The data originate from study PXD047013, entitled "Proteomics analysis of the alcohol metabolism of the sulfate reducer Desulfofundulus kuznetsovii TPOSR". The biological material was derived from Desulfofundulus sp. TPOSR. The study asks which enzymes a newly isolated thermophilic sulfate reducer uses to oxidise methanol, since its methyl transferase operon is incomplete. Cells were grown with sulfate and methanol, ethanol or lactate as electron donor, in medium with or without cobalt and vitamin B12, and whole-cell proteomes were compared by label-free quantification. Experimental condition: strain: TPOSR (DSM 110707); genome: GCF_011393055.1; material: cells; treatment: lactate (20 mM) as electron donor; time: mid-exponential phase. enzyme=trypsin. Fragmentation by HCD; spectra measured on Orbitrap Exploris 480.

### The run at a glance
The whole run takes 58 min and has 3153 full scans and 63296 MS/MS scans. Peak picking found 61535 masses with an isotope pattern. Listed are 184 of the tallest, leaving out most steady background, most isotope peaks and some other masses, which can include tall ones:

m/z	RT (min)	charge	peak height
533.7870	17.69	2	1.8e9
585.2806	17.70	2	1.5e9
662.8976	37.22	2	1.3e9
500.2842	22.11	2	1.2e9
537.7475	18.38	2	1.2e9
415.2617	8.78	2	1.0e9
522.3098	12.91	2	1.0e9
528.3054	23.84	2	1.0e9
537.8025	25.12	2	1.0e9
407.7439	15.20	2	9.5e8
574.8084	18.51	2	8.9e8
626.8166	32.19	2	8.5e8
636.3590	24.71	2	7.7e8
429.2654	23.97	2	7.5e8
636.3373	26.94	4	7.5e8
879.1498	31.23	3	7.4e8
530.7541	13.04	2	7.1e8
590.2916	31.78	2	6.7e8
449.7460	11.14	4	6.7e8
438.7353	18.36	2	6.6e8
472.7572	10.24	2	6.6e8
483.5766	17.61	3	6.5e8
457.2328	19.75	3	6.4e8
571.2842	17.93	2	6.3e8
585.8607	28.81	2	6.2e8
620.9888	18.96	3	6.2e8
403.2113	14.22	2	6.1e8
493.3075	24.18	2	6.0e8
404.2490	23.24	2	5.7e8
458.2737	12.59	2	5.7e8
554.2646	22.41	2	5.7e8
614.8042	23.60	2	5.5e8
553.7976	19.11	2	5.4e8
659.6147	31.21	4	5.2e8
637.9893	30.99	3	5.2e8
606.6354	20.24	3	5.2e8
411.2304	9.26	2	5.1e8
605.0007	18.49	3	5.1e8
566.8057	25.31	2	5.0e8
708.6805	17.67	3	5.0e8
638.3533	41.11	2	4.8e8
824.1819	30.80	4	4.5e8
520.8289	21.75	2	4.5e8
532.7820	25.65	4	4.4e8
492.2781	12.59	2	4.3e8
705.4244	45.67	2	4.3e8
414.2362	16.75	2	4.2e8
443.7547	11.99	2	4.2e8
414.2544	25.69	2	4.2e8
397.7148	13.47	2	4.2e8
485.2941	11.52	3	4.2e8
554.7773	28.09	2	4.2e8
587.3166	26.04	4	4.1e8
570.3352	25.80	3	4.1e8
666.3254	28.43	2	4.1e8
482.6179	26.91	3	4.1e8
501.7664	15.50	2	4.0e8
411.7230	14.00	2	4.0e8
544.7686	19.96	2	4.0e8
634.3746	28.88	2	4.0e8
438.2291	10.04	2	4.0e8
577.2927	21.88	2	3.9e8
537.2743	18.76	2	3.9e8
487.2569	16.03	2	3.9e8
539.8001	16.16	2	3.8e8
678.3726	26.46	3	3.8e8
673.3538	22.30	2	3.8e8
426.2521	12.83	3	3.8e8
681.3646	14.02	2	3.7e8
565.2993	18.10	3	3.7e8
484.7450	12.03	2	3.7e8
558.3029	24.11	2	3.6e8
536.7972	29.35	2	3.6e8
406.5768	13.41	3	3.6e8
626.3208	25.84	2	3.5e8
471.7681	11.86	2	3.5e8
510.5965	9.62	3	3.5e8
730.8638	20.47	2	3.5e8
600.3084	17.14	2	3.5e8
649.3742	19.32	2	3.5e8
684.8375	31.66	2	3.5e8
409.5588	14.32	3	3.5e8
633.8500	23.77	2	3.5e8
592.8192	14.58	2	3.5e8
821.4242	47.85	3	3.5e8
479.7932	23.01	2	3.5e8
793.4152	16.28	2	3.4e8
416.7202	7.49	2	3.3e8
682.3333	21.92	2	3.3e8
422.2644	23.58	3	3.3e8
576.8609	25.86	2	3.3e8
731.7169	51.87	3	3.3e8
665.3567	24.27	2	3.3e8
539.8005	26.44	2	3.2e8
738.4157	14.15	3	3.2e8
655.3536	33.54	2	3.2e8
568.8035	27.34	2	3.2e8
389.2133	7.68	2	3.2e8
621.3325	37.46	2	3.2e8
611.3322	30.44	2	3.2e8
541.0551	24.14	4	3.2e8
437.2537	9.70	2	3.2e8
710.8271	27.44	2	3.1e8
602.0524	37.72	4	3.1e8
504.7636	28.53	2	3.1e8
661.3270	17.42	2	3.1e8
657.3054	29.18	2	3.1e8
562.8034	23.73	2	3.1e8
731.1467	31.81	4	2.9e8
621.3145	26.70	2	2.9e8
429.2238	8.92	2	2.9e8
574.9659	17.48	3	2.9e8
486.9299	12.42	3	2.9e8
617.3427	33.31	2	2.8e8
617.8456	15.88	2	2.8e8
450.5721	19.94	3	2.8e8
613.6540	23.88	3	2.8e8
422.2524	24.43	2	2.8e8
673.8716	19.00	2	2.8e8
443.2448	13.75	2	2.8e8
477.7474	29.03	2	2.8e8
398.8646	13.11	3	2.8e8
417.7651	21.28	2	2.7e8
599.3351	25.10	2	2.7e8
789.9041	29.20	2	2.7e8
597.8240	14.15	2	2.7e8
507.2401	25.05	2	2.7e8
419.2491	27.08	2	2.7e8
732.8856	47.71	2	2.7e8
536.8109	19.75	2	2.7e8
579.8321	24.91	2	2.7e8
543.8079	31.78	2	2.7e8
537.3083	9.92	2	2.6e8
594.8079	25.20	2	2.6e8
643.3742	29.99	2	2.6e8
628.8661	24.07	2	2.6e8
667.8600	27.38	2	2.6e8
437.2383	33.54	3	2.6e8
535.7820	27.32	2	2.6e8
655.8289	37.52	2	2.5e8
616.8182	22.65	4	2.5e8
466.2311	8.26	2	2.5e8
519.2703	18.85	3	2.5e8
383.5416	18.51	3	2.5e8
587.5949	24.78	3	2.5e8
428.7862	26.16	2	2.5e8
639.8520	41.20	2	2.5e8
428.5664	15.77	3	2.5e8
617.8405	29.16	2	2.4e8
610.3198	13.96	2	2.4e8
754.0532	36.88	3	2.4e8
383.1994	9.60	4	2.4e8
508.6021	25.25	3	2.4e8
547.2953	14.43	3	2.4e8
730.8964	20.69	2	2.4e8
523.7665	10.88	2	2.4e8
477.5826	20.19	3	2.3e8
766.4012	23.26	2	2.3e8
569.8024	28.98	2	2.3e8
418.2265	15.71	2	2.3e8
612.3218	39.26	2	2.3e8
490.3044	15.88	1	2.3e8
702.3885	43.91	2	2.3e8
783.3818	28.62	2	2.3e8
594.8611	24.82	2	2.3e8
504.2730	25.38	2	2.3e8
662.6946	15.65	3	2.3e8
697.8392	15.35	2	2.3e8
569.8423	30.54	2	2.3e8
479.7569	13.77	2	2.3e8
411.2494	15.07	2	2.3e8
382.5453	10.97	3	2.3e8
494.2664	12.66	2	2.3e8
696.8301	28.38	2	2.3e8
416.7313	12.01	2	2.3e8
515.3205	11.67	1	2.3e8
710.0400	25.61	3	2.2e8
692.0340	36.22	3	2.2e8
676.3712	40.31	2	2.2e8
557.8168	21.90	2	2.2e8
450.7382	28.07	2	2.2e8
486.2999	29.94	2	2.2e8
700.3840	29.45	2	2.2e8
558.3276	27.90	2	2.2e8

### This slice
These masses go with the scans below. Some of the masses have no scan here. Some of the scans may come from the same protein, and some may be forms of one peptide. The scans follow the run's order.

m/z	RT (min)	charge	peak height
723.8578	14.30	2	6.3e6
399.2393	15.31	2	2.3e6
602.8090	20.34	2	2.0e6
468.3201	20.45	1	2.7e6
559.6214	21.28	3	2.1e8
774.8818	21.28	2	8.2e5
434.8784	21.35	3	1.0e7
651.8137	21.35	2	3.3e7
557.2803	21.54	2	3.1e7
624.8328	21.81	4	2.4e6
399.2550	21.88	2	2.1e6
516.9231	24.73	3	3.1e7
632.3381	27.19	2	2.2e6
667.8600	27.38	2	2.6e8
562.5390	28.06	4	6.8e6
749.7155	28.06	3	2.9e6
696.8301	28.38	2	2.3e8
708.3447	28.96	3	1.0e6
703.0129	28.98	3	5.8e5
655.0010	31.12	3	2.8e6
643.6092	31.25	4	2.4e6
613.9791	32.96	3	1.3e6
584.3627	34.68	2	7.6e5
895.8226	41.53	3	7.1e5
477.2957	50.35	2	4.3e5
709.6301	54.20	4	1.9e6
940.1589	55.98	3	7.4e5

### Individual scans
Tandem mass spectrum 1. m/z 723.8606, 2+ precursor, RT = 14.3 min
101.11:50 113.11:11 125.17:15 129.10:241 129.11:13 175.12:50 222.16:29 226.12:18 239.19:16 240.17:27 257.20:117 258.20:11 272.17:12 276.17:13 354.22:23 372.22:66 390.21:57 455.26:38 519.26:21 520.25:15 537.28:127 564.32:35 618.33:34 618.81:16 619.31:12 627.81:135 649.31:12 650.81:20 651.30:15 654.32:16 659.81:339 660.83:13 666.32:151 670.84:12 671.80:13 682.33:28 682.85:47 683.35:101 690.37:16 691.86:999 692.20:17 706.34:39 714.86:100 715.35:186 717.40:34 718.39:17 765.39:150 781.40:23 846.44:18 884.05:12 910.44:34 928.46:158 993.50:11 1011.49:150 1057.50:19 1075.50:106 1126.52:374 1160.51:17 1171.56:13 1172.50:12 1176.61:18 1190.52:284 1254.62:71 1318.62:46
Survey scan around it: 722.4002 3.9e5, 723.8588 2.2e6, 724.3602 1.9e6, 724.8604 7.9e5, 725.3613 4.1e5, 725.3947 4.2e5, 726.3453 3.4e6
Annotated peaks:
mz,ion
101.11,a1
129.11,R immonium
175.12,y1
239.19,b2-H2O
240.17,b2-NH3
257.20,b2
276.17,y2
354.22,b3-H2O
372.22,b3
390.21,y4
455.26,b4-CH4SO
519.26,b4
520.25,y5-NH3
537.28,y5
618.33,b5-CH4SO
627.81,y11-CH4SO++
650.81,y11-H2O++
651.30,y11-NH3++
659.81,y11++
666.32,y6
682.33,b5
691.86,p-CH4SO++
714.86,p-H2O++
715.35,p-NH3++
717.40,b6-CH4SO
765.39,y7
846.44,b7-CH4SO
910.44,b7
928.46,y8
993.50,b8-CH4SO
1011.49,y9-CH4SO
1057.50,b8
1075.50,y9
1126.52,y10-CH4SO
1171.56,b10
1172.50,y10-H2O
1190.52,y10
1254.62,y11-CH4SO
1318.62,y11
Peptide candidates:
* KKDM(+15.99)YVEFGGTR: confident, 99%
Source protein: CO-methylating acetyl-CoA synthase (SAMN02745219_00980, A0A1M6DN89, Desulfofundulus thermosubterraneus)

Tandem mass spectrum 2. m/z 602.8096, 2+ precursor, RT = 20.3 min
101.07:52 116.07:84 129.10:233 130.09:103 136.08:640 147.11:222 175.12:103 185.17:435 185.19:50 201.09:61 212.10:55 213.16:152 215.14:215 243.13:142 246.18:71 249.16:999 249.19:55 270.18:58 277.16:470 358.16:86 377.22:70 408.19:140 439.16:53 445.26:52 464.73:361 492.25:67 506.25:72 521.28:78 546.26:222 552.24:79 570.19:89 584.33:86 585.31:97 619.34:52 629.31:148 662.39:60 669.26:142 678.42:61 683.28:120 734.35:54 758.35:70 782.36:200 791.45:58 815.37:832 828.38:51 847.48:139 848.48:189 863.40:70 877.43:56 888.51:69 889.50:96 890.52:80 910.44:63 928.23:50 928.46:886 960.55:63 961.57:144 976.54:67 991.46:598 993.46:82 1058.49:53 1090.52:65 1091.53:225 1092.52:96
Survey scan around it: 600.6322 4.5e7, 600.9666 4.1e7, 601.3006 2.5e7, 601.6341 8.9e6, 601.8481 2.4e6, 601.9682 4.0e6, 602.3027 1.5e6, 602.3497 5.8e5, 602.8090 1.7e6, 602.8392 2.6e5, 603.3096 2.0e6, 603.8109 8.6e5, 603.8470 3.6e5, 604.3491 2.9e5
Annotated peaks:
mz,ion
129.10,y1-H2O
130.09,y1-NH3
136.08,Y immonium
147.11,y1
246.18,y2
249.16,a2
277.16,b2
377.22,y3
408.19,y7++
439.16,internal GEHD
464.73,y8++
492.25,y4
546.26,y9++
629.31,y5
758.35,y6
815.37,y7
828.38,b7
910.44,y8-H2O
928.46,y8
1058.49,b9
1091.53,y9
Peptide candidates:
* LYLGEHDMVK: confident, 99%
Source protein: CO-methylating acetyl-CoA synthase (SAMN02745219_00980, A0A1M6DN89, Desulfofundulus thermosubterraneus)

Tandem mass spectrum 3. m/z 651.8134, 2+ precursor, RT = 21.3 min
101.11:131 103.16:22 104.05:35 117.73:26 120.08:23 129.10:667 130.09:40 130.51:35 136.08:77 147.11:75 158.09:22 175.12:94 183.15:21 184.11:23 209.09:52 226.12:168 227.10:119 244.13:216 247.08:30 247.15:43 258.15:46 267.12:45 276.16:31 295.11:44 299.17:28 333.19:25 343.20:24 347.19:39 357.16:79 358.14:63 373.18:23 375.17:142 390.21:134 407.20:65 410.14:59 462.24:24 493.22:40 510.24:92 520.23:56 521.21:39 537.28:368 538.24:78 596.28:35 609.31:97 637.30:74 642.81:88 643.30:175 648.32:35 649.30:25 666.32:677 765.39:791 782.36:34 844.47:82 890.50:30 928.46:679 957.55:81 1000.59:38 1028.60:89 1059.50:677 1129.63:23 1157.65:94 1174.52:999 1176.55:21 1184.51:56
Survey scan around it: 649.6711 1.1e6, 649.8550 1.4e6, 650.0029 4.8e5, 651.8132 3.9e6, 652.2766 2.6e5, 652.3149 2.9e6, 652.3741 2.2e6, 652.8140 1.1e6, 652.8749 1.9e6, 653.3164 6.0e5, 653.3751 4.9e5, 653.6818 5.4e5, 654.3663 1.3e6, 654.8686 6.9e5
Compared with scan 1, this peptide measures about 144.09 Da lighter. Recurring here: that scan's y1, y4, y5, y6, y7 and y8. Shifted by that mass: scan 1's b4 to 375.17 (b3 here), b5 to 538.24 (b4 here), y11 to 1174.52 (y10 here).
Annotated peaks:
mz,ion
101.11,a1
104.05,M immonium
120.08,F immonium
136.08,Y immonium
158.09,y1-NH3
175.12,y1
226.12,b2-H2O
227.10,b2-NH3
244.13,b2
247.08,internal DM
267.12,internal MY-CO
295.11,internal MY
333.19,y3
357.16,b3-H2O
358.14,b3-NH3
373.18,y4-NH3
375.17,b3
390.21,y4
410.14,internal DMY
510.24,a4
521.21,b4-NH3
537.28,y5
538.24,b4
609.31,a5
637.30,b5
642.81,p-H2O++
643.30,p-NH3++
648.32,y6-H2O
649.30,y6-NH3
666.32,y6
765.39,y7
928.46,y8
1059.50,y9
1174.52,y10
Peptide candidates:
* KDMYVEFGGTR: confident, 99%
Source protein: CO-methylating acetyl-CoA synthase (SAMN02745219_00980, A0A1M6DN89, Desulfofundulus thermosubterraneus)

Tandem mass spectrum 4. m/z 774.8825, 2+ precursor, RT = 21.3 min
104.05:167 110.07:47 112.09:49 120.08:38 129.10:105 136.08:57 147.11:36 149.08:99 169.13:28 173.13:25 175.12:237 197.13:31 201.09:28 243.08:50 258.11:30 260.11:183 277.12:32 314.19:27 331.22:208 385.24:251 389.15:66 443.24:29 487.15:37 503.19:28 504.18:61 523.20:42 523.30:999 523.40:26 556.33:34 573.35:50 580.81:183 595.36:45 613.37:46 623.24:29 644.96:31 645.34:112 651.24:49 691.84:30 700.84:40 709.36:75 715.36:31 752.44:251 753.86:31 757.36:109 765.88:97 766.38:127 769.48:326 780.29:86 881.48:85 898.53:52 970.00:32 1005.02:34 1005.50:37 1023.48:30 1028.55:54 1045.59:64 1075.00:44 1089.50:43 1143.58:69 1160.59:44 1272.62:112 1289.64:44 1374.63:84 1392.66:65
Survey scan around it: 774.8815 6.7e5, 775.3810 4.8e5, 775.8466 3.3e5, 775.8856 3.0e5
Annotated peaks:
mz,ion
104.05,M immonium
112.09,R-NH3 immonium
120.08,F immonium
169.13,internal PV-CO
175.12,y1
197.13,internal PV
243.08,b2-NH3
258.11,internal QE
260.11,b2
277.12,internal FE
314.19,y2-NH3
331.22,y2
385.24,y6++
389.15,b3
443.24,y3-NH3
487.15,b4-NH3
504.18,b4
523.30,y8++
556.33,y4-NH3
573.35,y4
580.81,y9++
595.36,internal PVLER
645.34,y10++
651.24,b5
700.84,y11-NH3++
709.36,y11++
752.44,y6-NH3
765.88,p-H2O++
766.38,p-NH3++
769.48,y6
780.29,b6
881.48,y7-NH3
898.53,y7
1028.55,y8-NH3
1045.59,y8
1089.50,b9
1143.58,y9-NH3
1160.59,y9
1272.62,y10-NH3
1289.64,y10
1374.63,b11
Peptide candidates:
* MQEDFEPVLERR: confident, 99%
Source protein: CO-methylating acetyl-CoA synthase (SAMN02745219_00980, A0A1M6DN89, Desulfofundulus thermosubterraneus)

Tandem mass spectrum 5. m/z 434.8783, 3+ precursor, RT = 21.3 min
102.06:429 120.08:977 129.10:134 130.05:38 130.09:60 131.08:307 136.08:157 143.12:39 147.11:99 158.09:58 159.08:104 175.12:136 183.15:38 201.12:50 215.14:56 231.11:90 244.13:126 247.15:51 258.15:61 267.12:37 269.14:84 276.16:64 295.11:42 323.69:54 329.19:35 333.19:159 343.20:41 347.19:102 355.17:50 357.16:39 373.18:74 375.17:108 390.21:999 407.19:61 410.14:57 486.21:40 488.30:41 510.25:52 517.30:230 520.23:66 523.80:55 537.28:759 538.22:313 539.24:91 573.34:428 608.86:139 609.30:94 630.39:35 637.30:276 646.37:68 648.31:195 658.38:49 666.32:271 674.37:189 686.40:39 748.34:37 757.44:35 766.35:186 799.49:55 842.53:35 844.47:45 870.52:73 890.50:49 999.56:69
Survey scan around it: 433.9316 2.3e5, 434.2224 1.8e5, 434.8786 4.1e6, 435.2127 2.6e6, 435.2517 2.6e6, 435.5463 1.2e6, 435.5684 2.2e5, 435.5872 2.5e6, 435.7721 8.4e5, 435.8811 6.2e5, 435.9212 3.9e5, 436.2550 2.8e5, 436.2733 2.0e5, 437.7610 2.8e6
The same neutral mass as scan 3, in a different charge state and at about the same time. Recurring here: scan 3's b2, b3, b5, y1, y3, y4, y5 and y6.
Annotated peaks:
mz,ion
102.06,E immonium
120.08,F immonium
131.08,internal GT-CO
136.08,Y immonium
158.09,y1-NH3
159.08,internal GT
175.12,y1
244.13,b2
267.12,internal MY-CO
269.14,y5++
295.11,internal MY
333.19,y3
357.16,b3-H2O
373.18,y4-NH3
375.17,b3
390.21,y4
410.14,internal DMY
520.23,b4-H2O
537.28,y5
637.30,b5
648.31,y6-H2O
666.32,y6
748.34,b6-H2O
766.35,b6
Peptide candidates:
* KDMYVEFGGTR: confident, 99%
Source protein: CO-methylating acetyl-CoA synthase (SAMN02745219_00980, A0A1M6DN89, Desulfofundulus thermosubterraneus)

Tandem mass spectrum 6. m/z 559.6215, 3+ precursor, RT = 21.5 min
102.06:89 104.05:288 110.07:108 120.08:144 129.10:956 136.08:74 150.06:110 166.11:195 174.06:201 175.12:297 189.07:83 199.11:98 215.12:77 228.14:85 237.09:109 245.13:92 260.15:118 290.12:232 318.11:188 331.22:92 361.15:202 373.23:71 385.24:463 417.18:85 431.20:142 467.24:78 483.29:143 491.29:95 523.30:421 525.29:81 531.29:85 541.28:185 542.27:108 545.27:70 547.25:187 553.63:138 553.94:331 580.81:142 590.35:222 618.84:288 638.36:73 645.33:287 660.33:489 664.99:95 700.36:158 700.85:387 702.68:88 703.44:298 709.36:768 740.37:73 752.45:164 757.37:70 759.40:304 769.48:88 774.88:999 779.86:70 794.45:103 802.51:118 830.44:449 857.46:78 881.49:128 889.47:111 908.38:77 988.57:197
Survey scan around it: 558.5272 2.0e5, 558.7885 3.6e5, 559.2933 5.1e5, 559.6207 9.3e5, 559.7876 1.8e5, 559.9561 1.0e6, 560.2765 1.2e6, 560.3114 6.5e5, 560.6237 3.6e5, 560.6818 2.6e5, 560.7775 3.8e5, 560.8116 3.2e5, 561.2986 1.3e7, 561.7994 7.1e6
Against scan 4, the neutral mass is about 128.09 Da heavier. The peaks in common include scan 4's y1, y2, y6, y6++, y8++, y9++, y10++ and y11++. Moved by the same mass: scan 4's b6 to 908.38 (b7 here).
Annotated peaks:
mz,ion
102.06,E immonium
104.05,M immonium
120.08,F immonium
166.11,y2++
175.12,y1
260.15,b2
331.22,y2
385.24,y6++
523.30,y8++
553.63,p-H2O+++
553.94,p-NH3+++
580.81,y9++
645.33,y10++
700.36,y11-H2O++
700.85,y11-NH3++
709.36,y11++
752.45,y6-NH3
769.48,y6
774.88,y12++
881.49,y7-NH3
908.38,b7
Peptide candidates:
* KMQEDFEPVLERR: confident, 99%
Source protein: CO-methylating acetyl-CoA synthase (SAMN02745219_00980, A0A1M6DN89, Desulfofundulus thermosubterraneus)
Likely co-fragmented peptide: MGEVIVVTSGK (2+, m/z 560.31): b2 189.07, b3 318.11, b4 417.18, y6 590.35, y7 703.44, y8 802.51, y10 988.57

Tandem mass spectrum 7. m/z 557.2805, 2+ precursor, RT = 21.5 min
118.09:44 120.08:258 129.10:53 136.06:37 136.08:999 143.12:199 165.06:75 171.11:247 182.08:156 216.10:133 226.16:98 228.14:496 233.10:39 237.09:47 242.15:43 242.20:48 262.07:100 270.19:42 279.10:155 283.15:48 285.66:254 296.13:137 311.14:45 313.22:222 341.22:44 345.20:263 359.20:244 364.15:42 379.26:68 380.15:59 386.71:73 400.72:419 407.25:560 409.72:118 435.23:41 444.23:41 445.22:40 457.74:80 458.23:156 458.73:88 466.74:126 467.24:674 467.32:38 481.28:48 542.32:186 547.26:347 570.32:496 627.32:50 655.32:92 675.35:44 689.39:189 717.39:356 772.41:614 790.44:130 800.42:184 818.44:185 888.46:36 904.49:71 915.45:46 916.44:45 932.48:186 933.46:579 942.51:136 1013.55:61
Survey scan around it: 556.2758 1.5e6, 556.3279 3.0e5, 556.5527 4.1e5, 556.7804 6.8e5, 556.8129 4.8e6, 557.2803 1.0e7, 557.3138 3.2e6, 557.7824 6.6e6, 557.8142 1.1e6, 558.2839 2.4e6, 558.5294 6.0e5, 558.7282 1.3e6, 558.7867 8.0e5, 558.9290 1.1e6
Annotated peaks:
mz,ion
120.08,F immonium
136.08,Y immonium
182.08,y1
216.10,internal TN
242.20,a2
270.19,b2
279.10,y2-NH3
283.15,internal YF-CO
285.66,b4++
296.13,y2
311.14,internal YF
359.20,b5++
379.26,a3
380.15,y3-NH3
400.72,b6-H2O++
407.25,b3
409.72,b6++
457.74,b7-H2O++
458.23,b7-NH3++
466.74,b7++
542.32,a4
570.32,b4
689.39,a5
717.39,b5
790.44,a6
800.42,b6-H2O
818.44,b6
915.45,b7-NH3
932.48,b7
Peptide candidates:
* RIHYFTNY: confident, 99%
Source protein: CO-methylating acetyl-CoA synthase (SAMN02745219_00980, A0A1M6DN89, Desulfofundulus thermosubterraneus)

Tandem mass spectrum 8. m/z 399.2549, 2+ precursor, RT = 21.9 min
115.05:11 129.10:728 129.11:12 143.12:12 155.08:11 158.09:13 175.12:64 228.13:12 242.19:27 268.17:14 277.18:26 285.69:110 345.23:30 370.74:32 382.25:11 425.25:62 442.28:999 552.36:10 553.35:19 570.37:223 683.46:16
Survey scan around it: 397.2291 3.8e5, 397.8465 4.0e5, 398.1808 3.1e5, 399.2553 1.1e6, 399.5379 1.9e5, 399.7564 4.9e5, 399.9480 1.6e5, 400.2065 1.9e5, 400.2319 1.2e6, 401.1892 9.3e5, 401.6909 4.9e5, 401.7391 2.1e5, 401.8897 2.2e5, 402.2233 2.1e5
Annotated peaks:
mz,ion
115.05,b2
129.11,R immonium
155.08,internal PG
158.09,y1-NH3
175.12,y1
228.13,b3
242.19,internal IK
268.17,internal PGL
277.18,y5-NH3++
285.69,y5++
345.23,y3
370.74,y7++
425.25,y4-NH3
442.28,y4
553.35,y5-NH3
570.37,y5
683.46,y6
Peptide candidates:
* GGIKPGLR: confident, 99%
Source protein: CO-methylating acetyl-CoA synthase (SAMN02745219_00980, A0A1M6DN89, Desulfofundulus thermosubterraneus)

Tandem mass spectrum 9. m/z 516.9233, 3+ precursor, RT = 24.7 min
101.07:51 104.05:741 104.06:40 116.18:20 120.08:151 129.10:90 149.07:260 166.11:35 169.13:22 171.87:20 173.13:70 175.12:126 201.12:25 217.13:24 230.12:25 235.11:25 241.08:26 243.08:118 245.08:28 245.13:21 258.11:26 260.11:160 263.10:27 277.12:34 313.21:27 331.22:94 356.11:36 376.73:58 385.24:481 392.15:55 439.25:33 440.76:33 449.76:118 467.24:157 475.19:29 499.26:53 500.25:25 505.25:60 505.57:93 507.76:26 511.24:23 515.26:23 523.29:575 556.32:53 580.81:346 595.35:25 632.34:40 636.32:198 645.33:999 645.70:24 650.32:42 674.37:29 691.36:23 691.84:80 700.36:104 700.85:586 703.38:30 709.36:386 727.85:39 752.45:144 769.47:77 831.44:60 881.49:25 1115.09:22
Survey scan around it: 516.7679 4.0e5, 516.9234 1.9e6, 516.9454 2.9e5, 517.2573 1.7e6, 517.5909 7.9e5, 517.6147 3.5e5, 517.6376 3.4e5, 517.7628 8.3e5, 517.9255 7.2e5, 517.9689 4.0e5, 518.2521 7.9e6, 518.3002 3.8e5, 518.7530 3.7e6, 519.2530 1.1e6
Same neutral mass as scan 4, in a different charge state, but 3 min later. Shared peaks include scan 4's y1, y2, y6, y6++, y8++, y9++, y10++ and y11++.
Annotated peaks:
mz,ion
101.07,Q immonium
104.05,M immonium
120.08,F immonium
166.11,y2++
175.12,y1
230.12,internal QE-CO
235.11,internal DF-CO
243.08,b2-NH3
245.08,internal ED
258.11,internal QE
260.11,b2
263.10,internal DF
277.12,internal FE
313.21,y2-H2O
331.22,y2
376.73,y6-NH3++
385.24,y6++
392.15,internal EDF
439.25,internal EPVL
440.76,y7-H2O++
449.76,y7++
523.29,y8++
556.32,y4-NH3
580.81,y9++
636.32,y10-H2O++
645.33,y10++
700.36,y11-H2O++
700.85,y11-NH3++
709.36,y11++
752.45,y6-NH3
769.47,y6
881.49,y7-NH3
Peptide candidates:
* MQEDFEPVLERR: confident, 99%
Source protein: CO-methylating acetyl-CoA synthase (SAMN02745219_00980, A0A1M6DN89, Desulfofundulus thermosubterraneus)

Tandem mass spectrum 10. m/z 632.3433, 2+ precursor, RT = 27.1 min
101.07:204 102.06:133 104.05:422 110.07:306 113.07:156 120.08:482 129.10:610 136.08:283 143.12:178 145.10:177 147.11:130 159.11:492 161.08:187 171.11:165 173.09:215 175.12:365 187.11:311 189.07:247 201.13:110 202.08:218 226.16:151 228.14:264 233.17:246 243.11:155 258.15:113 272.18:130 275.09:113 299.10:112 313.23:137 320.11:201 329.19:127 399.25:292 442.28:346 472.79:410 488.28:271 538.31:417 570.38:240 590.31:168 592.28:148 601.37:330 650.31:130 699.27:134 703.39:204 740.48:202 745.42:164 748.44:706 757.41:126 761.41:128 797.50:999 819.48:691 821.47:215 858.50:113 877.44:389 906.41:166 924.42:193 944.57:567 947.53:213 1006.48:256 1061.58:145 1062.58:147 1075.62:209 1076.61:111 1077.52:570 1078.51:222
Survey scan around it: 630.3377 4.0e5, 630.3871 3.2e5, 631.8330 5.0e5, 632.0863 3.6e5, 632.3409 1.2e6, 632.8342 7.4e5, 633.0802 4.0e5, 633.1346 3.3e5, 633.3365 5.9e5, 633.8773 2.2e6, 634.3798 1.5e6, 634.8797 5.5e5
Against scan 8, this peptide measures about 466.18 Da heavier. Recurring here: scan 8's y1, y4 and y5.
Annotated peaks:
mz,ion
104.05,M immonium
120.08,F immonium
161.08,a2
175.12,y1
189.07,b2
228.14,internal GGI
320.11,b3
399.25,y8++
442.28,y4
472.79,y9++
538.31,y10++
570.38,y5
740.48,y7
797.50,y8
944.57,y9
1075.62,y10
Peptide candidates:
* GMMFGGIKPGLR: confident, 99%
Source protein: CO-methylating acetyl-CoA synthase (SAMN02745219_00980, A0A1M6DN89, Desulfofundulus thermosubterraneus)

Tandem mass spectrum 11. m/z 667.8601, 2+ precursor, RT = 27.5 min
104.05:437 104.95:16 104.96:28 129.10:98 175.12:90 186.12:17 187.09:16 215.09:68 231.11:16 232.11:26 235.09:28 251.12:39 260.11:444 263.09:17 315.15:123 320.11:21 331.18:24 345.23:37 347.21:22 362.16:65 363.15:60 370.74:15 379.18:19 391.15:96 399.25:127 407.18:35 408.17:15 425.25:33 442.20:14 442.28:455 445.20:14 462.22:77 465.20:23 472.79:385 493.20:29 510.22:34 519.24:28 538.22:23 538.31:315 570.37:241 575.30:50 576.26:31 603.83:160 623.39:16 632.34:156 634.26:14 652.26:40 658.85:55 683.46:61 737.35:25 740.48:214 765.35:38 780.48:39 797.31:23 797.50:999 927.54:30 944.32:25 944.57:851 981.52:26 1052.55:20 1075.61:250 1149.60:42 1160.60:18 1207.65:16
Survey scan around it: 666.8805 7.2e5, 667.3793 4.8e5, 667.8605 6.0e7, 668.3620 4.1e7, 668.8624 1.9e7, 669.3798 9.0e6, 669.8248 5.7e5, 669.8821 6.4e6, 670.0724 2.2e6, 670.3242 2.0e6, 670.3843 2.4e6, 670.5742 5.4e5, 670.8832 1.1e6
Against scan 10, the neutral mass is about 71.03 Da heavier. Shared peaks include that scan's y5, y7, y8, y8++, y9, y9++, y10 and y10++. Shifted by that mass: scan 10's b2 to 260.11 (b3 here), b3 to 391.15 (b4 here).
Annotated peaks:
mz,ion
104.05,M immonium
175.12,y1
232.11,a3
235.09,internal MM-CO
260.11,b3
263.09,internal MM
320.11,internal GMM
345.23,y3
363.15,a4
370.74,y7++
391.15,b4
399.25,y8++
425.25,y4-NH3
442.28,y4
472.79,y9++
510.22,a5
538.22,b5
538.31,y10++
570.37,y5
603.83,y11++
632.34,y12++
652.26,b7
658.85,p-H2O++
683.46,y6
737.35,a8
740.48,y7
765.35,b8
780.48,y8-NH3
797.50,y8
927.54,y9-NH3
944.57,y9
1075.61,y10
1160.60,b12
Peptide candidates:
* AGMMFGGIKPGLR: confident, 99%
Source protein: CO-methylating acetyl-CoA synthase (SAMN02745219_00980, A0A1M6DN89, Desulfofundulus thermosubterraneus)

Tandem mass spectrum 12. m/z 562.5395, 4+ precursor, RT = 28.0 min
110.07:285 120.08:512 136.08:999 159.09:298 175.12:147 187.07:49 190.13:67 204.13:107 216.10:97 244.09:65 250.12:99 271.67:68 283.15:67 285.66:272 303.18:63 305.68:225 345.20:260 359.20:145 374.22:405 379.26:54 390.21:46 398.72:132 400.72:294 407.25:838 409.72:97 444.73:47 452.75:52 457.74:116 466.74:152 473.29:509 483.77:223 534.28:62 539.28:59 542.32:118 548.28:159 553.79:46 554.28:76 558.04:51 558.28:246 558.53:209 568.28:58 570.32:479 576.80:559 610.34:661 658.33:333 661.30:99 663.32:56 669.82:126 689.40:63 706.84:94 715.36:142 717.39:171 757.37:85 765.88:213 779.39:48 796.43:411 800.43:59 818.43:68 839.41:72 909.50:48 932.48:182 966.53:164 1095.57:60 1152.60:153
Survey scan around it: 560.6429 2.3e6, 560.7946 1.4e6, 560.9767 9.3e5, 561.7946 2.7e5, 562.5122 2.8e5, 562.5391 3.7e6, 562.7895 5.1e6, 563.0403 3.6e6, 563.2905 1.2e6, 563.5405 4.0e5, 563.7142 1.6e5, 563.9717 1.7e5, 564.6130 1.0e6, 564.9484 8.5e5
Against scan 7, this peptide measures about 1133.58 Da heavier. The peaks in common include that scan's b4, b4++, b5, b5++, b6, b6++, b7 and b7++.
Annotated peaks:
mz,ion
110.07,H immonium
120.08,F immonium
136.08,Y immonium
159.09,W immonium
175.12,y1
187.07,internal GE
204.13,b3++
216.10,internal TN
244.09,internal GEG
285.66,b4++
303.18,y2
305.68,y5++
359.20,b5++
374.22,y3
379.26,a3
390.21,y6-NH3++
398.72,y6++
400.72,b6-H2O++
407.25,b3
409.72,b6++
457.74,b7-H2O++
466.74,b7++
473.29,y4
483.77,y8++
539.28,y9-H2O++
542.32,a4
558.04,p-H2O++++
558.28,p-NH3++++
558.53,p-NH3++++ iso1
570.32,b4
576.80,y10++
610.34,y5
658.33,y11++
661.30,b11-NH3++
669.82,b11++
706.84,y12-NH3++
715.36,y12++
717.39,b5
757.37,y13-NH3++
765.88,y13++
779.39,y6-NH3
796.43,y6
800.43,b6-H2O
818.43,b6
839.41,y14++
932.48,b7
966.53,y8
1095.57,y9
1152.60,y10
Peptide candidates:
* RIHYFTNYGEGLWHVAQR: confident, 99%
Source protein: CO-methylating acetyl-CoA synthase (SAMN02745219_00980, A0A1M6DN89, Desulfofundulus thermosubterraneus)

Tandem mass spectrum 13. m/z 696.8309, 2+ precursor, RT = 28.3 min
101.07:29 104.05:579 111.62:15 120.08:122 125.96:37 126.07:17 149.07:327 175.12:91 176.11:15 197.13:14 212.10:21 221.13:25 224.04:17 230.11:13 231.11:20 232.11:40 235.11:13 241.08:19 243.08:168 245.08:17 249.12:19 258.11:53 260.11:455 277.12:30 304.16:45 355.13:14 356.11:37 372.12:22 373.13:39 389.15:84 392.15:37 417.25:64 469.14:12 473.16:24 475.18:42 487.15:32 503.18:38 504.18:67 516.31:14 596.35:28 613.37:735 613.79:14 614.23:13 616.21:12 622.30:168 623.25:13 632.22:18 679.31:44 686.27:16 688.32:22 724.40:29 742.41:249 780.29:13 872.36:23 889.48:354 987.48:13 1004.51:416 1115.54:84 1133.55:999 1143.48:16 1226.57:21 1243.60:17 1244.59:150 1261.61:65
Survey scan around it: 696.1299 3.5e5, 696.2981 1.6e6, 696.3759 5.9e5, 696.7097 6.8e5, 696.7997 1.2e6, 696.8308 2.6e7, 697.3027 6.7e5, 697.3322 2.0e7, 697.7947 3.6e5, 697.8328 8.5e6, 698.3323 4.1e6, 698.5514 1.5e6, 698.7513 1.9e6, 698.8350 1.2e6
Relative to scan 9, this peptide measures about 156.10 Da lighter. Shared peaks include scan 9's b2 and y1. Shifted by that mass: scan 9's y6 to 613.37 (y5 here).
Annotated peaks:
mz,ion
101.07,Q immonium
104.05,M immonium
120.08,F immonium
175.12,y1
197.13,internal PV
230.11,internal QE-CO
232.11,a2
243.08,b2-NH3
245.08,internal ED
249.12,internal FE-CO
258.11,internal QE
260.11,b2
277.12,internal FE
304.16,y2
372.12,b3-NH3
389.15,b3
392.15,internal EDF
417.25,y3
487.15,b4-NH3
504.18,b4
516.31,y4
596.35,y5-NH3
613.37,y5
622.30,y10-H2O++
688.32,p-NH3++
724.40,y6-H2O
742.41,y6
780.29,b6
889.48,y7
987.48,y8-NH3
1004.51,y8
1115.54,y9-H2O
1133.55,y9
1243.60,y10-H2O
1244.59,y10-NH3
1261.61,y10
Peptide candidates:
* MQEDFEPVLER: confident, 99%
Source protein: CO-methylating acetyl-CoA synthase (SAMN02745219_00980, A0A1M6DN89, Desulfofundulus thermosubterraneus)

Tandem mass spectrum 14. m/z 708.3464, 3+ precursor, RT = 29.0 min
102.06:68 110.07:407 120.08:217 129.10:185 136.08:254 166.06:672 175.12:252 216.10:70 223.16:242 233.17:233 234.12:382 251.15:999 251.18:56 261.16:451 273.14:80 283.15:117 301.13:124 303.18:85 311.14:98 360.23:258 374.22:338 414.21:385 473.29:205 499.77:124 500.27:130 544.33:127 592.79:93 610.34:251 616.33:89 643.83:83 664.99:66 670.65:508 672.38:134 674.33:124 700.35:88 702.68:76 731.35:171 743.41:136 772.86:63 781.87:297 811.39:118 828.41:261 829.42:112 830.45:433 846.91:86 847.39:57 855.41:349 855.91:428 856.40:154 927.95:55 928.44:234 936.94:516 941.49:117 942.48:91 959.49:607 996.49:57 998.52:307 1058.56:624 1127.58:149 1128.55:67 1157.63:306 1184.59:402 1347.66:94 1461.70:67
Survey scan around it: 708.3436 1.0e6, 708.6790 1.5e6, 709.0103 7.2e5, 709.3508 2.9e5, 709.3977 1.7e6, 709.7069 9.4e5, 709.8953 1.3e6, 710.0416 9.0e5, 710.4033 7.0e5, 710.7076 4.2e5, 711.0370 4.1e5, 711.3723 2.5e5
Compared with scan 12, this peptide measures about 124.11 Da lighter. Shared peaks include that scan's y1, y2, y3, y4 and y5.
Annotated peaks:
mz,ion
102.06,E immonium
110.07,H immonium
120.08,F immonium
136.08,Y immonium
175.12,y1
216.10,internal TN
223.16,a2
251.15,b2
273.14,internal HY-CO
283.15,internal YF-CO
301.13,internal HY
303.18,y2
311.14,internal YF
374.22,y3
414.21,b3
473.29,y4
499.77,y8++
500.27,y8++ iso1
592.79,y10++
610.34,y5
670.65,y16+++
674.33,y11++
702.68,p-NH3+++
731.35,y12++
772.86,y13-H2O++
781.87,y13++
811.39,y6-NH3
828.41,y6
855.41,y14++
855.91,y14++ iso1
927.95,y15-H2O++
928.44,y15-NH3++
936.94,y15++
941.49,y7
998.52,y8
1127.58,y9
1184.59,y10
1347.66,y11
1461.70,y12
Peptide candidates:
* IHYFTNYGEGLW(+31.99)HVAQR: fairly confident, 90%
Source protein: CO-methylating acetyl-CoA synthase (SAMN02745219_00980, A0A1M6DN89, Desulfofundulus thermosubterraneus)

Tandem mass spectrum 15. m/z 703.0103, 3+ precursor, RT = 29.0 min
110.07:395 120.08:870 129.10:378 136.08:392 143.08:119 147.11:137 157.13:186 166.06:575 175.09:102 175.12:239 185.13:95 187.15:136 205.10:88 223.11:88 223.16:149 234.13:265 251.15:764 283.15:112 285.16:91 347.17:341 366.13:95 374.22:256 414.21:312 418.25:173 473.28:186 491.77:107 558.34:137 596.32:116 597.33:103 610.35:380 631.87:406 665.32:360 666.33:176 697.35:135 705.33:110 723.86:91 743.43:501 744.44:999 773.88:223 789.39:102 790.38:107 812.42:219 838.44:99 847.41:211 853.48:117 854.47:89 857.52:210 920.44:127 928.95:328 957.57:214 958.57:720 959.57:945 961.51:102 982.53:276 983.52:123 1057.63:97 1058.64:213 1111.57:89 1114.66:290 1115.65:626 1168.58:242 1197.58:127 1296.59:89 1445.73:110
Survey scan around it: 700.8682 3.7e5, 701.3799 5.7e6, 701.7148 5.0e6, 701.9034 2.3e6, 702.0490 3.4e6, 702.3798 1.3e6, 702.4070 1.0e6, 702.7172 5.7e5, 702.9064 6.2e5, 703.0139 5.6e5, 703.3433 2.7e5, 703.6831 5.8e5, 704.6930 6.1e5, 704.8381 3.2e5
Relative to scan 14, the neutral mass is about 16.01 Da lighter. Recurring here: that scan's b2, b3, y1, y3, y4 and y5. Shifted by that mass, divided by the ion's charge: that scan's y8 to 982.53, y8++ to 491.77, y9 to 1111.57, y10 to 1168.58, y11++ to 666.33.
Annotated peaks:
mz,ion
110.07,H immonium
120.08,F immonium
136.08,Y immonium
175.12,y1
223.16,a2
251.15,b2
374.22,y3
414.21,b3
473.28,y4
491.77,y8++
610.35,y5
665.32,y16+++
666.33,y11++
697.35,p-NH3+++
773.88,y13++
812.42,y6
847.41,y14++
920.44,y15-NH3++
928.95,y15++
982.53,y8
1111.57,y9
1168.58,y10
Peptide candidates:
* IHYFTNYGEGLW(+15.99)HVAQR: fairly confident, 90%
Source protein: CO-methylating acetyl-CoA synthase (SAMN02745219_00980, A0A1M6DN89, Desulfofundulus thermosubterraneus)

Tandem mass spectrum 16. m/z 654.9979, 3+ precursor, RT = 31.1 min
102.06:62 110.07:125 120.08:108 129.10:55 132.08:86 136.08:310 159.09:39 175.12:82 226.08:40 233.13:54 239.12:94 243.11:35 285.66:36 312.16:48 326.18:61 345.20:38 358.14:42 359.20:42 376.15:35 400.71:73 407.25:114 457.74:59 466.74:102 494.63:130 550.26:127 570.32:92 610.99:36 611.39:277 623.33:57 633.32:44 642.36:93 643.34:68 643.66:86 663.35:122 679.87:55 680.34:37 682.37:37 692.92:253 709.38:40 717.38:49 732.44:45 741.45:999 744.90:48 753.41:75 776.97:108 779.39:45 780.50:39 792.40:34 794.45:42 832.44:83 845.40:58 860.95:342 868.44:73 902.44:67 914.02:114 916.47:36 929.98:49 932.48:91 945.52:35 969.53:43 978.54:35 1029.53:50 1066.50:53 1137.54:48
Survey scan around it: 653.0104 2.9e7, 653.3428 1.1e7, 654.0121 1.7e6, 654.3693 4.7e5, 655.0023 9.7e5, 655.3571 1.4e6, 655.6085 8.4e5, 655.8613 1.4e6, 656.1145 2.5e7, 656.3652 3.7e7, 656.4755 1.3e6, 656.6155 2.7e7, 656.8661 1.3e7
Relative to scan 12, this peptide measures about 284.16 Da lighter. Shared peaks include that scan's b3, b4, b4++, b5, b5++, b7 and b7++. Shifted by that mass: scan 12's y5 to 326.18 (y3 here), y8 to 682.37 (y6 here), y10 to 868.44 (y8 here).
Annotated peaks:
mz,ion
102.06,E immonium
110.07,H immonium
120.08,F immonium
136.08,Y immonium
159.09,W immonium
285.66,b4++
326.18,y3
359.20,b5++
400.71,b6-H2O++
407.25,b3
457.74,b7-H2O++
466.74,b7++
570.32,b4
682.37,y6
717.38,b5
868.44,y8
932.48,b7
Peptide candidates:
* RIHYFTNYGEGLWHVA: leaning, 70%
Source protein: CO-methylating acetyl-CoA synthase (SAMN02745219_00980, A0A1M6DN89, Desulfofundulus thermosubterraneus), if the peptide is right

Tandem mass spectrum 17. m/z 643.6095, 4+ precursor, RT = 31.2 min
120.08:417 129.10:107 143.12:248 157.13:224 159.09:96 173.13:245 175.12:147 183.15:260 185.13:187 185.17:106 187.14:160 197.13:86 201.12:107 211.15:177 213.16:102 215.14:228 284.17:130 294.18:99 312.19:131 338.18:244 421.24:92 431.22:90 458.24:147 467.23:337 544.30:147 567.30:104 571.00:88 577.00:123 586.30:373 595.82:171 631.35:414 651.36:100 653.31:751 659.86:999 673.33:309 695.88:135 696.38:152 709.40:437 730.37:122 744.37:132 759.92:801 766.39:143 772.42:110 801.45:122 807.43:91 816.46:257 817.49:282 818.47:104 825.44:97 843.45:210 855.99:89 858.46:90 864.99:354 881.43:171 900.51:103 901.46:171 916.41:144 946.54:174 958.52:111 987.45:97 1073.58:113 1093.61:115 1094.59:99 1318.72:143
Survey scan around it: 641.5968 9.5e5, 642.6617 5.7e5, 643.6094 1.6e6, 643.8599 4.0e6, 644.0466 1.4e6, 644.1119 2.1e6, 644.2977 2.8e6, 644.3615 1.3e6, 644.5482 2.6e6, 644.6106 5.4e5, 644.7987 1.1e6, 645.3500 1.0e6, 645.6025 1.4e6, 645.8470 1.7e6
Annotated peaks: no assignments
Peptide candidates: no confident match

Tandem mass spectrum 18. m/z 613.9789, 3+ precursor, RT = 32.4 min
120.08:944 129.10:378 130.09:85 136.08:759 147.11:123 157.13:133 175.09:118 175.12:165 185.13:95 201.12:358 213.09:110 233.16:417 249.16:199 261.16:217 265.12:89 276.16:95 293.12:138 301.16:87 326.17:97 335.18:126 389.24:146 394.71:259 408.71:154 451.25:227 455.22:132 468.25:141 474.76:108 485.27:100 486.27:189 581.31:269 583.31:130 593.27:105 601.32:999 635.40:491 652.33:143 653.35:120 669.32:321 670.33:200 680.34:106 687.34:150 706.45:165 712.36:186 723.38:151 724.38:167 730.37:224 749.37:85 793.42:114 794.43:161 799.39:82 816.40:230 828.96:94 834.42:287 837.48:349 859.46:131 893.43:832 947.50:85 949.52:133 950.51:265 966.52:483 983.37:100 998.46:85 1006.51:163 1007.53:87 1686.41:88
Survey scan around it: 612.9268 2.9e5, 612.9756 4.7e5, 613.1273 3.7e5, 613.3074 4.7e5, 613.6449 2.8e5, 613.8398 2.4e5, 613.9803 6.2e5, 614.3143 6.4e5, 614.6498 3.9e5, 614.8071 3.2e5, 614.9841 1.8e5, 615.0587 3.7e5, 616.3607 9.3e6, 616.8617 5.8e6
Annotated peaks:
mz,ion
120.08,F immonium
129.10,y1-H2O
130.09,y1-NH3
136.08,Y immonium
147.11,y1
213.09,internal PD
233.16,internal FI-CO
261.16,internal FI
265.12,internal YE-CO
276.16,y2
293.12,internal YE
301.16,y5++
326.17,internal PDL
335.18,b5-H2O++
389.24,y3
408.71,b6-H2O++
455.22,internal EPDL
468.25,b4-NH3
485.27,b4
583.31,y5-H2O
593.27,internal KDW(+15.99)F
601.32,y5
669.32,y10-H2O++
670.33,b5-NH3
687.34,b5
712.36,y6-H2O
730.37,y6
816.40,b6-H2O
834.42,b6
893.43,y7
947.50,b7
1006.51,y8
Peptide candidates:
* QIKDW(+15.99)FIYEPDLEK: fairly confident, 90%
Source protein: CO-methylating acetyl-CoA synthase (SAMN02745219_00980, A0A1M6DN89, Desulfofundulus thermosubterraneus)

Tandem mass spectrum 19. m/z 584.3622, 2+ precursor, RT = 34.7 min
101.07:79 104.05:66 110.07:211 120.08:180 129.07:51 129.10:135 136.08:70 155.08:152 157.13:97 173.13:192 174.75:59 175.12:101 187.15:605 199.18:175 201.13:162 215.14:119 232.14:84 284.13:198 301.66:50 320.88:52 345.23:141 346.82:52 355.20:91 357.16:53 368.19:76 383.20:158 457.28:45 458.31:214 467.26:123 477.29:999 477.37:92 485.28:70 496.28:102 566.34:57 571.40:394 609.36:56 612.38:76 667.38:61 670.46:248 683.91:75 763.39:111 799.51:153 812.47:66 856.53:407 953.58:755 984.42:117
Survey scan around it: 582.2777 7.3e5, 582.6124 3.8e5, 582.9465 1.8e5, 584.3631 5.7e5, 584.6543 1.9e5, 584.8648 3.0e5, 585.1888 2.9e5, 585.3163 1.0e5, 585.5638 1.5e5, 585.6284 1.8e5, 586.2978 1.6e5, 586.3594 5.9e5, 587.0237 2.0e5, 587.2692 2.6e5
Annotated peaks:
mz,ion
155.08,internal PG
175.12,y1
187.15,a2
215.14,b2
232.14,y2
284.13,internal PGE
345.23,y3
383.20,internal PGEV
458.31,y4
477.29,y9++
496.28,internal PGEVL
571.40,y5
670.46,y6
799.51,y7
856.53,y8
953.58,y9
Peptide candidates:
* TIPGEVLILGR: confident, 99%
Source protein: CO-methylating acetyl-CoA synthase (SAMN02745219_00980, A0A1M6DN89, Desulfofundulus thermosubterraneus)

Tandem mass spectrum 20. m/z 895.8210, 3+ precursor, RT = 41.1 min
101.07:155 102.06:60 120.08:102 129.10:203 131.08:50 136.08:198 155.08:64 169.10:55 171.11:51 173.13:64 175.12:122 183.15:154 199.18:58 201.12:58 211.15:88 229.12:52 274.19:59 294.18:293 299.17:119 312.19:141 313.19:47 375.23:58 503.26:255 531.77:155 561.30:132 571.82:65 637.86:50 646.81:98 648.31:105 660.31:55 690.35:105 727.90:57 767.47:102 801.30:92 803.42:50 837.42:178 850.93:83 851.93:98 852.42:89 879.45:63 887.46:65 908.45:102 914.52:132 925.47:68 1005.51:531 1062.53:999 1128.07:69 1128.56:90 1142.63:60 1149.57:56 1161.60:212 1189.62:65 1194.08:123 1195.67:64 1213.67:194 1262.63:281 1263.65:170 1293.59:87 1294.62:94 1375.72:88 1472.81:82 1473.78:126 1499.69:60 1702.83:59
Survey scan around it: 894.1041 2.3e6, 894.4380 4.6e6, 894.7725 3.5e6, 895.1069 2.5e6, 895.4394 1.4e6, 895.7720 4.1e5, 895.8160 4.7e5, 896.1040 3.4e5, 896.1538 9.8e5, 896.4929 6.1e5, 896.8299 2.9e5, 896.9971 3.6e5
Annotated peaks:
mz,ion
102.06,a1
120.08,F immonium
155.08,internal GP
169.10,internal AP
173.13,internal SI-CO
175.12,y1
183.15,internal PI-CO
201.12,internal SI
211.15,internal PI
229.12,internal ID
294.18,internal PIT-H2O
312.19,internal PIT
375.23,y3
503.26,y9++
531.77,y10++
561.30,y5
571.82,b10++
690.35,y6
767.47,b7-H2O
837.42,y7
908.45,y8
914.52,b8
1005.51,y9
1062.53,y10
1142.63,b10
1161.60,y11
1195.67,b11-H2O
1213.67,b11
1262.63,y12
1375.72,y13
Peptide candidates:
* EIKITSID(+14.02)IDAPITVGPAFEGESIR: leaning, 80%
Source protein: CO-methylating acetyl-CoA synthase (SAMN02745219_00980, A0A1M6DN89, Desulfofundulus thermosubterraneus), if the peptide is right

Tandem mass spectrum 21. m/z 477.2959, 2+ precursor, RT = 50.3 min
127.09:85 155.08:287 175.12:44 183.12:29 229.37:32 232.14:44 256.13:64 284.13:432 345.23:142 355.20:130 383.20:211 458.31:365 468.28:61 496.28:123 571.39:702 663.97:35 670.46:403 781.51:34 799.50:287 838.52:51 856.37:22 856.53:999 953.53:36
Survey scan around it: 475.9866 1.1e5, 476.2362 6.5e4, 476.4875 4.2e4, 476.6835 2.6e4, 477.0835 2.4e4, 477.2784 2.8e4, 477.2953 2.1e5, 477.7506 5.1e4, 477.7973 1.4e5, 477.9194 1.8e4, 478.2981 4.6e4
Against scan 19, the neutral mass is about 214.13 Da lighter. The peaks in common include scan 19's y1, y2, y3, y4, y5, y6, y7 and y8.
Annotated peaks:
mz,ion
127.09,a2
155.08,b2
175.12,y1
232.14,y2
256.13,a3
284.13,b3
345.23,y3
355.20,a4
383.20,b4
458.31,y4
468.28,a5
496.28,b5
571.39,y5
670.46,y6
799.50,y7
838.52,y8-H2O
856.53,y8
Peptide candidates:
* PGEVLILGR: confident, 99%
Source protein: CO-methylating acetyl-CoA synthase (SAMN02745219_00980, A0A1M6DN89, Desulfofundulus thermosubterraneus)

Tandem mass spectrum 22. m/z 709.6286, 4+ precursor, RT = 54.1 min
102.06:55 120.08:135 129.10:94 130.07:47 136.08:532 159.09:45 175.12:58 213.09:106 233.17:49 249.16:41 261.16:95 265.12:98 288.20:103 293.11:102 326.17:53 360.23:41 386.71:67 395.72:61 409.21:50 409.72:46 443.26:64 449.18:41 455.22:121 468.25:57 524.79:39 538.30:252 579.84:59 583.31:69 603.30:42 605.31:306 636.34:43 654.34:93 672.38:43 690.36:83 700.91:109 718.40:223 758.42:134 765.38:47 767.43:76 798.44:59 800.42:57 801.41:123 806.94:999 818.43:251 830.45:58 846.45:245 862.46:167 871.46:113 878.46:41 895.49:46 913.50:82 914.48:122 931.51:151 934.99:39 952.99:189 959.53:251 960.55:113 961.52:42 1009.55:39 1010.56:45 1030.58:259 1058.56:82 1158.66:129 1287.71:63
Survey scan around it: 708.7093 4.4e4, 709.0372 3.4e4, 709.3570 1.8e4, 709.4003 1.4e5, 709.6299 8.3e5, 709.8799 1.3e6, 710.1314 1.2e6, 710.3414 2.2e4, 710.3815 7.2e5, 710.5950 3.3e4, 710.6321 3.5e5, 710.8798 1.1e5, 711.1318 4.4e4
Annotated peaks:
mz,ion
102.06,E immonium
120.08,F immonium
136.08,Y immonium
159.09,W immonium
175.12,y1
213.09,internal PD
233.17,internal FI-CO
261.16,internal FI
265.12,internal YE-CO
288.20,y2
293.11,internal YE
326.17,internal PDL
409.72,b6++
449.18,internal DWF
455.22,internal EPDL
468.25,b4-NH3
538.30,y14+++
579.84,y10++
583.31,internal PDLEK
603.30,b9-H2O++
605.31,y5
654.34,internal PDLEKA
700.91,y12++
718.40,y6
758.42,y13++
798.44,y14-NH3++
800.42,b6-H2O
801.41,b6-NH3
806.94,y14++
818.43,b6
846.45,y7
862.46,y15-H2O++
871.46,y15++
913.50,b7-H2O
914.48,b7-NH3
931.51,b7
952.99,y16++
959.53,y8
1009.55,y17++
1030.58,y9
1158.66,y10
1287.71,y11
Peptide candidates:
* QIKDWFIYEPDLEKAIQLGMELR: confident, 99%
Source protein: CO-methylating acetyl-CoA synthase (SAMN02745219_00980, A0A1M6DN89, Desulfofundulus thermosubterraneus)

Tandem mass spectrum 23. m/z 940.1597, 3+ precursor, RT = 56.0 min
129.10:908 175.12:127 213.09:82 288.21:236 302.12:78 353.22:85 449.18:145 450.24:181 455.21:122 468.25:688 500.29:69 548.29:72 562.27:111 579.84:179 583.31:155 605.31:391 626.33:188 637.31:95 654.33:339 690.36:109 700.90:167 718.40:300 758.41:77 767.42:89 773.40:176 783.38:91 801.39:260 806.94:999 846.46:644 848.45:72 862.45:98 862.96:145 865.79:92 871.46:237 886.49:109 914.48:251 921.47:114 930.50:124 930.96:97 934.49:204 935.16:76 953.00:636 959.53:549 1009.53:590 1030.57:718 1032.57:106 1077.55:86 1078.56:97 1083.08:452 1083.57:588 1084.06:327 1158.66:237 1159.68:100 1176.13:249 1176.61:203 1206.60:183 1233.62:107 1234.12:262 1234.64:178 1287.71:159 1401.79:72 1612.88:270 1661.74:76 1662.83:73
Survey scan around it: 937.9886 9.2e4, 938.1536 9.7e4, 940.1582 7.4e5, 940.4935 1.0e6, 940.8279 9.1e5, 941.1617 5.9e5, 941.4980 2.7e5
Against scan 22, the neutral mass is about 17.03 Da lighter. Shared peaks include scan 22's y10++, y11, y12++, y13++, y14++, y15++, y16++ and y17++. Moved by the same mass: that scan's b6 to 801.39, b7 to 914.48.
Annotated peaks:
mz,ion
175.12,y1
213.09,internal PD
288.21,y2
302.12,internal DW
353.22,b3
449.18,internal DWF
450.24,b4-H2O
455.21,internal EPDL
468.25,b4
548.29,y4
562.27,internal DWFI
579.84,y10++
583.31,internal PDLEK
605.31,y5
626.33,a5
654.33,b5
700.90,y12++
718.40,y6
758.41,y13++
773.40,a6
783.38,b6-H2O
801.39,b6
806.94,y14++
846.46,y7
862.45,y15-H2O++
862.96,y15-NH3++
871.46,y15++
886.49,a7
914.48,b7
921.47,b15-H2O++
934.49,p-NH3+++
953.00,y16++
959.53,y8
1009.53,y17++
1030.57,y9
1077.55,b8
1078.56,b8 iso1
1083.08,y18++
1158.66,y10
1176.13,y19++
1206.60,b9
1233.62,y20++
1234.12,y20++ iso1
1287.71,y11
1612.88,y14
Peptide candidates:
* (-17.03)-QIKDWFIYEPDLEKAIQLGMELR: confident, 99%
Source protein: CO-methylating acetyl-CoA synthase (SAMN02745219_00980, A0A1M6DN89, Desulfofundulus thermosubterraneus)

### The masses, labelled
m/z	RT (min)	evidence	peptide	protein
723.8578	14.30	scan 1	KKDM(+15.99)YVEFGGTR	CO-methylating acetyl-CoA synthase (A0A1M6DN89)
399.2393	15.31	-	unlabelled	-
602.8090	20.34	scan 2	LYLGEHDMVK	CO-methylating acetyl-CoA synthase (A0A1M6DN89)
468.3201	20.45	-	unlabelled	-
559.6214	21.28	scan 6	KMQEDFEPVLERR	CO-methylating acetyl-CoA synthase (A0A1M6DN89)
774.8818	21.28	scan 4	MQEDFEPVLERR	CO-methylating acetyl-CoA synthase (A0A1M6DN89)
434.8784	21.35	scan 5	KDMYVEFGGTR	CO-methylating acetyl-CoA synthase (A0A1M6DN89)
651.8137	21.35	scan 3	KDMYVEFGGTR	CO-methylating acetyl-CoA synthase (A0A1M6DN89)
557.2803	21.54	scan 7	RIHYFTNY	CO-methylating acetyl-CoA synthase (A0A1M6DN89)
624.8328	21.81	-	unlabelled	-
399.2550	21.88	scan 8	GGIKPGLR	CO-methylating acetyl-CoA synthase (A0A1M6DN89)
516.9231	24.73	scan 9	MQEDFEPVLERR	CO-methylating acetyl-CoA synthase (A0A1M6DN89)
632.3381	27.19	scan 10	GMMFGGIKPGLR	CO-methylating acetyl-CoA synthase (A0A1M6DN89)
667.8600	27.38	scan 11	AGMMFGGIKPGLR	CO-methylating acetyl-CoA synthase (A0A1M6DN89)
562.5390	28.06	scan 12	RIHYFTNYGEGLWHVAQR	CO-methylating acetyl-CoA synthase (A0A1M6DN89)
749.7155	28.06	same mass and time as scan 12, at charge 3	RIHYFTNYGEGLWHVAQR	CO-methylating acetyl-CoA synthase (A0A1M6DN89)
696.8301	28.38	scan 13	MQEDFEPVLER	CO-methylating acetyl-CoA synthase (A0A1M6DN89)
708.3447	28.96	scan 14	IHYFTNYGEGLW(+31.99)HVAQR	CO-methylating acetyl-CoA synthase (A0A1M6DN89)
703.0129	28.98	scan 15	IHYFTNYGEGLW(+15.99)HVAQR	CO-methylating acetyl-CoA synthase (A0A1M6DN89)
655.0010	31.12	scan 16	RIHYFTNYGEGLWHVA (uncertain)	CO-methylating acetyl-CoA synthase (A0A1M6DN89), if the peptide is right
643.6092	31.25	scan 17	unlabelled	-
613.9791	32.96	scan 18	QIKDW(+15.99)FIYEPDLEK	CO-methylating acetyl-CoA synthase (A0A1M6DN89)
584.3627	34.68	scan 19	TIPGEVLILGR	CO-methylating acetyl-CoA synthase (A0A1M6DN89)
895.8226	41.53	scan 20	EIKITSID(+14.02)IDAPITVGPAFEGESIR (uncertain)	CO-methylating acetyl-CoA synthase (A0A1M6DN89), if the peptide is right
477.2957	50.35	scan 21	PGEVLILGR	CO-methylating acetyl-CoA synthase (A0A1M6DN89)
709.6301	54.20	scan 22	QIKDWFIYEPDLEKAIQLGMELR	CO-methylating acetyl-CoA synthase (A0A1M6DN89)
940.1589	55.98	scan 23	(-17.03)-QIKDWFIYEPDLEKAIQLGMELR	CO-methylating acetyl-CoA synthase (A0A1M6DN89)

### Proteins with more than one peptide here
- Scans 1, 2, 3, 4, 5, 6, 7, 8, 9, 10, 11, 12, 13, 14, 15, 18, 19, 21, 22 and 23: 16 peptides of CO-methylating acetyl-CoA synthase (SAMN02745219_00980, A0A1M6DN89, Desulfofundulus thermosubterraneus). These scans cover residues 155-165, 228-240, 256-265, 290-312, 338-349 and 397-426 of its 732 residues. Scans 16 and 20 may belong here too.